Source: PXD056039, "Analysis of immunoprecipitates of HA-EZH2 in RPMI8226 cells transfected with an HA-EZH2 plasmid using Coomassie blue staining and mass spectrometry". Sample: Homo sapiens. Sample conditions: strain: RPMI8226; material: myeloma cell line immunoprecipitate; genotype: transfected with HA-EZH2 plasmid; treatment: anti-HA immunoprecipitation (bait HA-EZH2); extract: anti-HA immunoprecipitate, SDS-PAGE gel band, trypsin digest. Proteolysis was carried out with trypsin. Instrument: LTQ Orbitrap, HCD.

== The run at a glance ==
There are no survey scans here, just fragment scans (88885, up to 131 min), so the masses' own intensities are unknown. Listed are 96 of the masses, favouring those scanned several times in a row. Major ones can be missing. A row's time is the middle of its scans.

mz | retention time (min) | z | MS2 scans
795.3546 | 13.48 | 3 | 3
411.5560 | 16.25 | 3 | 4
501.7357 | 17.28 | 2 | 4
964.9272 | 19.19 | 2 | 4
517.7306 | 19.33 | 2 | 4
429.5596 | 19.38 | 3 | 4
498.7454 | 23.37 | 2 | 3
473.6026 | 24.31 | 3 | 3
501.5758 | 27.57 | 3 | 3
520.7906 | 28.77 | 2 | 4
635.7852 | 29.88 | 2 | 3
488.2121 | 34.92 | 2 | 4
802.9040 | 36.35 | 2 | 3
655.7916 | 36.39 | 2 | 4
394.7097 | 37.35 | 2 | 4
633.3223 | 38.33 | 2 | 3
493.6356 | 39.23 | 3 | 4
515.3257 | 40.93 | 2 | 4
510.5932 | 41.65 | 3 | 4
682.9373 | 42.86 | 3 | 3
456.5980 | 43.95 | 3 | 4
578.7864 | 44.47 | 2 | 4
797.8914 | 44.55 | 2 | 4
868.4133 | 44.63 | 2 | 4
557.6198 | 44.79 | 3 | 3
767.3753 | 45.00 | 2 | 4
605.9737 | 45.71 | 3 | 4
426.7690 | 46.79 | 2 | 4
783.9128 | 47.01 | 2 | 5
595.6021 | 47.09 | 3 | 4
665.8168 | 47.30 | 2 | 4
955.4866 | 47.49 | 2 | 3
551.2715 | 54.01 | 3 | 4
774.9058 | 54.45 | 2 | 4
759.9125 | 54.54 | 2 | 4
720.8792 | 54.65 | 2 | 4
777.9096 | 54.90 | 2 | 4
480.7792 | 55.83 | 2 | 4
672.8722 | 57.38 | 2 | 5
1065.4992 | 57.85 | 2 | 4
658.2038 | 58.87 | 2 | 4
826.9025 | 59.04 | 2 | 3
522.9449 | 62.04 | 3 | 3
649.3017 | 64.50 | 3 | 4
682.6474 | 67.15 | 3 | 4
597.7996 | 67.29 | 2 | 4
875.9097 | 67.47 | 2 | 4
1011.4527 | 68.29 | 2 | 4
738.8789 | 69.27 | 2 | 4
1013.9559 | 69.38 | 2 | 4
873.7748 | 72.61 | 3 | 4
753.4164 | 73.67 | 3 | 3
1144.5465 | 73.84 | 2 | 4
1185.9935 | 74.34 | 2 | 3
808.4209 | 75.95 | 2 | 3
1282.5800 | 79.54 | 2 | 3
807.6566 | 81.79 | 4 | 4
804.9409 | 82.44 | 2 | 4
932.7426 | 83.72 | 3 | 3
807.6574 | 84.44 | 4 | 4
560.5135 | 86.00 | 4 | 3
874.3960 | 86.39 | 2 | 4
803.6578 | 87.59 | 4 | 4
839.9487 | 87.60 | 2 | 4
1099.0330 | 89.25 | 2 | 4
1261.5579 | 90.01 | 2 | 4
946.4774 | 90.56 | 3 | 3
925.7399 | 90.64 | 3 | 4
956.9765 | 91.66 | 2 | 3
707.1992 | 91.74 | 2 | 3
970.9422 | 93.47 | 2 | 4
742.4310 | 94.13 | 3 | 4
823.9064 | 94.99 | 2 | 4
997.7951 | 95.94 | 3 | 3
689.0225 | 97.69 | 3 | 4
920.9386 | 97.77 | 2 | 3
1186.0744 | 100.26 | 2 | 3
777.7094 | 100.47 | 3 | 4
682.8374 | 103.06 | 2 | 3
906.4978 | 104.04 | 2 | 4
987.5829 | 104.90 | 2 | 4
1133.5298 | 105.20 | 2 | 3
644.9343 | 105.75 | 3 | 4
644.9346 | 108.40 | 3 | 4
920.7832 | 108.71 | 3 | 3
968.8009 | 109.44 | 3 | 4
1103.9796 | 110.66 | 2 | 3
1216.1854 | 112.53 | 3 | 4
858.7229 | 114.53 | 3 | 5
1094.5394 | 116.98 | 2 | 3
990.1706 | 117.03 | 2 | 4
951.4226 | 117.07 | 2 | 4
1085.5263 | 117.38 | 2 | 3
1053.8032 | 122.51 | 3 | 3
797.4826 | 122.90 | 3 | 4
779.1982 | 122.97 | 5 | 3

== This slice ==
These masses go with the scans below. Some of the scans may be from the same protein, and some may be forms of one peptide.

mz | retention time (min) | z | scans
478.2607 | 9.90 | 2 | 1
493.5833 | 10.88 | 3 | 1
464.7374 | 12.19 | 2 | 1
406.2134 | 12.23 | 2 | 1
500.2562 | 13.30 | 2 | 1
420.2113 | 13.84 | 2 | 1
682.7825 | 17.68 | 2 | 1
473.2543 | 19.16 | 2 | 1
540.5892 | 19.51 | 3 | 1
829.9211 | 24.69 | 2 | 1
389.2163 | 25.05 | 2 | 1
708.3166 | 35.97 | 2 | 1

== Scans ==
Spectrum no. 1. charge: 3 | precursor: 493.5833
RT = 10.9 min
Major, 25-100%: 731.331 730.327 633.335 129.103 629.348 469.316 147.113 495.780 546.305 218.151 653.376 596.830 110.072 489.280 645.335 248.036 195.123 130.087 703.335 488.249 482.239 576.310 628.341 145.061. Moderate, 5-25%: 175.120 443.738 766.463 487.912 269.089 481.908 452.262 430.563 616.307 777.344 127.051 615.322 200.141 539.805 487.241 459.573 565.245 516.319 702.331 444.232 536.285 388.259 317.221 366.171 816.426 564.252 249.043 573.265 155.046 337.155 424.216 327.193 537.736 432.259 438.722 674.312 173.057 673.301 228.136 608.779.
Assignments: imm H 110.07; y1-H2O 129.10; y1-NH3 130.09; a2 145.06; y1 147.11; b2-H2O 155.05; b2 173.06; y2-H2O 200.14; y2 218.15; b3-H2O 269.09; y3 317.22; y6 2+ 327.19; y4 388.26; y8 2+ 452.26; prec-NH3 3+ 487.91; prec-NH3 3+ 13C 488.25; y9 2+ 495.78; y5 516.32; b10-NH3 2+ 537.74; y10 2+ 546.31; y11 2+ 596.83; y12-NH3 2+ 645.34; y6 653.38; y7 766.46
Best candidate: [Formyl]-GSNTTSHLHQAVAK
Probability: 0.60
Alternatives: GS[Formyl]NTTSHLHQAVAK (confidence 0.30)
Source protein: Cytochrome b-c1 complex subunit 2, mitochondrial (UQCRC2, P22695)

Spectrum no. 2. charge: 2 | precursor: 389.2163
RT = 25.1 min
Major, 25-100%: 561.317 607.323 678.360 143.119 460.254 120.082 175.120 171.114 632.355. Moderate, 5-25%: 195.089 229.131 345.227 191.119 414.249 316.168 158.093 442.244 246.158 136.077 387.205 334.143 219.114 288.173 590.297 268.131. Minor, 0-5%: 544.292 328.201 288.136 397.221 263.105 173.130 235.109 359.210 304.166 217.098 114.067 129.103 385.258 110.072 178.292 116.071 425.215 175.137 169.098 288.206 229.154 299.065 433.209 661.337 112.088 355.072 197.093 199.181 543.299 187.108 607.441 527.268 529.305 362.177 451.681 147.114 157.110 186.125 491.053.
Assignments: imm R-NH3 112.09; imm F 120.08; a2 143.12; y1-H2O 157.11; y1-NH3 158.09; b2 171.11; y1 175.12; int AF-CO 191.12; int AF 219.11; y2-NH3 229.13; int FS[Formyl]-CO 235.11; y2 246.16; int FS[Formyl] 263.11; y5 2+ 304.17; y3-NH3 328.20; int AFS[Formyl] 334.14; y3 345.23; b4 433.21; y4-H2O 442.24; y4 460.25; y5-NH3 590.30; y5 607.32; y6-NH3 661.34; y6 678.36
Best candidate: VAFS[Formyl]VAR
Probability: 0.90
Source protein: Large ribosomal subunit protein uL3 (RPL3, P39023)

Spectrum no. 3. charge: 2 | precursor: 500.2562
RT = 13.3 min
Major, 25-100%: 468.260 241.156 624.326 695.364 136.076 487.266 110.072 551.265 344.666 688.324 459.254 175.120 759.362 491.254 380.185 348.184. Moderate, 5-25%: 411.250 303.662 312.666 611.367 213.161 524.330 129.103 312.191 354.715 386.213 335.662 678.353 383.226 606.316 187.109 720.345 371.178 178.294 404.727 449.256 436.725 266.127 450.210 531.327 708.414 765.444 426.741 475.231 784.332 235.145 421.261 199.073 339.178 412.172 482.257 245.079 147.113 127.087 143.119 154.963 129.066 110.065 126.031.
Assignments: imm H 110.07; y1 175.12; a2 213.16; b2 241.16; b3 312.19; y5-CH4SO 2+ 312.67; y5-H2O 2+ 335.66; y5 2+ 344.67; y6-CH4SO 2+ 348.18; y6-H2O 2+ 371.18; y6 2+ 380.19; y7-CH4SO 2+ 404.73; a4 421.26; y7 2+ 436.73; b4 449.26; y3 450.21; prec-CH4SO 2+ 468.26; y4-CH4SO 487.27; prec-H2O 2+ 491.25; y4 551.27; y5-CH4SO 624.33; b6 678.35; y5 688.32; y6-CH4SO 695.36; y6 759.36
Best candidate: [Formyl]-VIAHTQM[Oxidation]R
Probability: 0.90
Source protein: Large ribosomal subunit protein uL3 (RPL3, P39023)

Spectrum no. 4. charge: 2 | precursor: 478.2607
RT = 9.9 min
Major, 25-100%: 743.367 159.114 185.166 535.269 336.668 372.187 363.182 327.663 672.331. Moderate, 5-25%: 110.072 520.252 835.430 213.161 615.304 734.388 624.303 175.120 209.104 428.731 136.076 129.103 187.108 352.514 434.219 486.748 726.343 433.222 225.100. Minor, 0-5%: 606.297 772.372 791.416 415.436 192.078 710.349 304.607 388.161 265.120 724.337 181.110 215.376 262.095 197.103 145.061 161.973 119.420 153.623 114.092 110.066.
Assignments: imm H 110.07; y1 175.12; int AH-CO 181.11; a2 185.17; int AH 209.10; b2 213.16; y5-H2O 2+ 327.66; y5 2+ 336.67; y6-H2O 2+ 363.18; y6 2+ 372.19; y7 2+ 428.73; y3 434.22; y4 535.27; y5 672.33; y6-NH3 726.34; y6 743.37
Best candidate: VIAHTQMR
Probability: 0.99
Source protein: Large ribosomal subunit protein uL3 (RPL3, P39023)

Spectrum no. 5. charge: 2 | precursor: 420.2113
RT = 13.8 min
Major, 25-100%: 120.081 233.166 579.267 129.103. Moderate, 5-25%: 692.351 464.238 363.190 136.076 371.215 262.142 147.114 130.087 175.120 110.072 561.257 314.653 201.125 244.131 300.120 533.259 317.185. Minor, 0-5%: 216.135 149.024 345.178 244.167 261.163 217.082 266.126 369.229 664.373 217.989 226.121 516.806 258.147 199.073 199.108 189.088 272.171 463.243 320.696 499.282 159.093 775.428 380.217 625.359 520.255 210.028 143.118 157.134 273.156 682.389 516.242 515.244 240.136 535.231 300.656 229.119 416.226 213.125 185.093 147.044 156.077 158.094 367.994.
Assignments: imm F 120.08; y1-H2O 129.10; y1-NH3 130.09; y1 147.11; int DT-CO 189.09; int DT-H2O 199.07; int ID-CO 201.13; int DT 217.08; int ID 229.12; a2 233.17; y2-H2O 244.13; b2 261.16; y2 262.14; y3-H2O 345.18; y3 363.19; y4 464.24; y5-H2O 561.26; y5 579.27; y6 692.35
Best candidate: FIDTTS[Formyl]K
Probability: 0.90
Source protein: Large ribosomal subunit protein uL3 (RPL3, P39023) (or a close relative)

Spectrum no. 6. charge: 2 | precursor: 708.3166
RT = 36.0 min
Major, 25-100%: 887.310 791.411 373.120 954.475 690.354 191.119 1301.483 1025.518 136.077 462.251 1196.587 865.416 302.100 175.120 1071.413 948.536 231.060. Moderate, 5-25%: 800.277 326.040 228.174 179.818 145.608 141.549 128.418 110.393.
Assignments: imm Y 136.08; y1 175.12; b3-H2O 373.12; y3 462.25; y6 791.41; y7 954.48; y8 1025.52
Best candidate: ENM[Oxidation]AYTVEC[Propionamide]LR
Probability: 0.75
Source protein: Cytochrome b-c1 complex subunit 2, mitochondrial (UQCRC2, P22695), if the peptide is right

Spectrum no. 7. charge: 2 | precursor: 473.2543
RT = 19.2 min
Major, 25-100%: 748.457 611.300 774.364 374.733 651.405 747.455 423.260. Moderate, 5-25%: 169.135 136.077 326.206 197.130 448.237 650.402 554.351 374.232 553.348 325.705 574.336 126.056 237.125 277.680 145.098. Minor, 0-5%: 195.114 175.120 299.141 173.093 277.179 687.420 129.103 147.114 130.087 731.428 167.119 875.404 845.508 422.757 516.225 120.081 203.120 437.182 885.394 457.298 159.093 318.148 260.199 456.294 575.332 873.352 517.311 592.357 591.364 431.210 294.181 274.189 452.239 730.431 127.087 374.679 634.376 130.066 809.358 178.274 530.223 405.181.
Assignments: y1 175.12; y4 517.31; y5 574.34; y6 687.42
Best candidate: EELGTQLR
Probability: 0.90
Source protein: Divergent protein kinase domain 1B (DIPK1B, Q5VUD6)
Looks chimeric with: VPPPPPIAR/2 at m/z 472.29, with b2 197.13; b3 294.18; y4 456.29; y5 553.35; y6 650.40; y7 747.46

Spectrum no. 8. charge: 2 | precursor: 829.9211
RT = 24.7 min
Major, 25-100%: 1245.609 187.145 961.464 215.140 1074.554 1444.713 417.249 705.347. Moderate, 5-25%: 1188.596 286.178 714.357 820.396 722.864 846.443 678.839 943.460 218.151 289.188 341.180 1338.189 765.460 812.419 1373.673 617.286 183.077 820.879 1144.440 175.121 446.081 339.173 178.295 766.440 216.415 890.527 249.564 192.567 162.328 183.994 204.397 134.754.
Assignments: a2 187.15; b2 215.14; y2 218.15; b3 286.18; y3 289.19; y4 417.25; y14-NH3 2+ 714.36; y14 2+ 722.86; y8 846.44; y9-H2O 943.46; y9 961.46; y10 1074.55; y11 1188.60; y12 1245.61; y13 1373.67; y14 1444.71
Best candidate: TIAQGNLS[Formyl]NTDVQAAK
Probability: 0.85
Source protein: Cytochrome b-c1 complex subunit 2, mitochondrial (UQCRC2, P22695)

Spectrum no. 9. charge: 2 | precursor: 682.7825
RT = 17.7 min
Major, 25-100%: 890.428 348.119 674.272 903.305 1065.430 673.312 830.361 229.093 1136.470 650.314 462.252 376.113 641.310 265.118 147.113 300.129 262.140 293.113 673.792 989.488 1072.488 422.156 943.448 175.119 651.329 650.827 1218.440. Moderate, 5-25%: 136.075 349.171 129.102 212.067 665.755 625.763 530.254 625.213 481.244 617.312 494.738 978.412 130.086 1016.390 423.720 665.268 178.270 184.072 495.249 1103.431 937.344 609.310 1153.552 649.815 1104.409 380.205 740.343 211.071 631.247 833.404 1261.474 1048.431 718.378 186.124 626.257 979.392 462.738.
Assignments: y1-H2O 129.10; y1-NH3 130.09; imm Y 136.08; y1 147.11; b2-NH3 212.07; b2 229.09; y2 262.14; b3 300.13; y3 349.17; y4 462.25; b6 625.21; y11 2+ 625.76; prec-NH3 2+ 674.27; y6 740.34; b8 903.31; y8 978.41; b9 1016.39; y9 1065.43; b10 1103.43; y10 1136.47; b11 1218.44
Best candidate: NNASTDYDLSDK with a sodium ion in place of a proton (+21.982 Da); the site is not settled
Probability: 0.90
Source protein: Large ribosomal subunit protein uL3 (RPL3, P39023)

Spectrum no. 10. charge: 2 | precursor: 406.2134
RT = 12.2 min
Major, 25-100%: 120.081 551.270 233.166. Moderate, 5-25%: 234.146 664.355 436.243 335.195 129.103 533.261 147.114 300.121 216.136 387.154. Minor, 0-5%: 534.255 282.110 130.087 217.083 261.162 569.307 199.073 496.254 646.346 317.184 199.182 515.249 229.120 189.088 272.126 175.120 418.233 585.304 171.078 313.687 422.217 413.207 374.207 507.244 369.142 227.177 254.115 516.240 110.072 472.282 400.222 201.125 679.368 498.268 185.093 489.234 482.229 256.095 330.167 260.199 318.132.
Against scan 5, this peptide measures about 28.00 Da lighter. Shared peaks include that scan's b2 and y1. Shifted by that mass: that scan's y2 to 234.15, y3 to 335.20, y4 to 436.24, y5 to 551.27, y6 to 664.36.
Assignments: imm F 120.08; y1-H2O 129.10; y1-NH3 130.09; y1 147.11; int TS-H2O 171.08; int TS 189.09; int DT-H2O 199.07; int ID-CO 201.13; y2-H2O 216.14; int DT 217.08; int ID 229.12; a2 233.17; y2 234.15; b2 261.16; int DTT-H2O 300.12; y3-H2O 317.18; int DTT 318.13; int IDT 330.17; y3 335.20; y4-H2O 418.23; y4 436.24; y5-H2O 533.26; y5 551.27; y6-H2O 646.35; y6 664.36
Best candidate: FIDTTSK
Probability: 0.99
Source protein: Large ribosomal subunit protein uL3 (RPL3, P39023) (or a close relative)

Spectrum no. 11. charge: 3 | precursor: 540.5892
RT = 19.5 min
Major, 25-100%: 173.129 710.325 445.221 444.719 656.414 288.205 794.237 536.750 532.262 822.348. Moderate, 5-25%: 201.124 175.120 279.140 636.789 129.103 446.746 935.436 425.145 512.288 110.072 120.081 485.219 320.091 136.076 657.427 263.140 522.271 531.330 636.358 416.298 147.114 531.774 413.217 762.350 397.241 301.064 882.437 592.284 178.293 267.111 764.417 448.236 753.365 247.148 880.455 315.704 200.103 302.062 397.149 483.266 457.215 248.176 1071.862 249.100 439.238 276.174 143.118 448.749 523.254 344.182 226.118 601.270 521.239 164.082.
Assignments: imm H 110.07; imm F 120.08; a2 173.13; y1 175.12; b2 201.12; int FAEH 485.22; y8 2+ 536.75; y4 592.28; y9 2+ 601.27; y10 2+ 636.79; y11 2+ 710.33; y6 822.35; y7 935.44
Best candidate: TVFAEHIS[Formyl]DEC[Carbamidomethyl]KR
Probability: 0.85
Source protein: Large ribosomal subunit protein uL3 (RPL3, P39023)

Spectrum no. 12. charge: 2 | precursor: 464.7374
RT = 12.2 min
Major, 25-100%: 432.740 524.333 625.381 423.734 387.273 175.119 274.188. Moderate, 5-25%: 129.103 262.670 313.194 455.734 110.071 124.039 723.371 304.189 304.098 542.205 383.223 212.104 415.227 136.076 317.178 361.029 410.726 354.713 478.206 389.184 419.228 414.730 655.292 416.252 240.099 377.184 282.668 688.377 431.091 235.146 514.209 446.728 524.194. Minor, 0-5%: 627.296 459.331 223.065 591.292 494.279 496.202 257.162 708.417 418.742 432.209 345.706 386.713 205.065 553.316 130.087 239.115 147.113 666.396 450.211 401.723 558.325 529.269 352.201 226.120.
Assignments: imm H 110.07; y1 175.12; int GM[Oxidation] 205.07; int TH 239.12; b3-CH4SO 240.10; y2-NH3 257.16; y4 2+ 262.67; y2 274.19; b3 304.10; y5-H2O 2+ 304.19; y5 2+ 313.19; int THI 352.20; y6-CH4SO 2+ 354.71; y7-CH4SO 2+ 383.22; y6 2+ 386.71; y3 387.27; y7 2+ 415.23; prec-CH4SO 2+ 432.74; prec-H2O 2+ 455.73; b5-CH4SO 478.21; a5 514.21; b5-H2O 524.19; y4 524.33; b5 542.21; b6-CH4SO 591.29; y5 625.38; a6 627.30; b6 655.29; y6-CH4SO 708.42
Best candidate: [Formyl]-AGM[Oxidation]THIVR
Probability: 0.90
Source protein: Large ribosomal subunit protein uL3 (RPL3, P39023)

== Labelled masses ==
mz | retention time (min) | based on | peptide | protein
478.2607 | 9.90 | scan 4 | VIAHTQMR | RPL3
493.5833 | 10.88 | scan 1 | [Formyl]-GSNTTSHLHQAVAK (site uncertain) | UQCRC2
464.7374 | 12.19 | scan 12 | [Formyl]-AGM[Oxidation]THIVR | RPL3
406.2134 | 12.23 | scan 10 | FIDTTSK | RPL3 (or a close relative)
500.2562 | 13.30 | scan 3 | [Formyl]-VIAHTQM[Oxidation]R | RPL3
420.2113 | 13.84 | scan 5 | FIDTTS[Formyl]K | RPL3 (or a close relative)
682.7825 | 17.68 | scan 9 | NNASTDYDLSDK with a sodium ion in place of a proton (+21.982 Da) (unlocalised) | RPL3
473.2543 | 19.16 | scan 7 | EELGTQLR | DIPK1B
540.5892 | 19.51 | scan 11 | TVFAEHIS[Formyl]DEC[Carbamidomethyl]KR | RPL3
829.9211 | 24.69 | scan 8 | TIAQGNLS[Formyl]NTDVQAAK | UQCRC2
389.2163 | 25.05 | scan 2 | VAFS[Formyl]VAR | RPL3
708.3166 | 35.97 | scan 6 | ENM[Oxidation]AYTVEC[Propionamide]LR (uncertain) | UQCRC2, if the peptide is right

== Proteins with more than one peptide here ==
- Scans 1 and 8: 2 peptides of Cytochrome b-c1 complex subunit 2, mitochondrial (UQCRC2, P22695). These scans cover residues 302-315 and 360-375 of its 453 residues. Scan 6 may belong here too.
- Scans 2, 3, 4, 5, 9, 10, 11 and 12: 6 peptides of Large ribosomal subunit protein uL3 (RPL3, P39023). These scans cover residues 51-58, 104-116, 162-169, 262-268, 301-312 and 367-373 of its 403 residues. 1 of the peptides could also come from a close relative.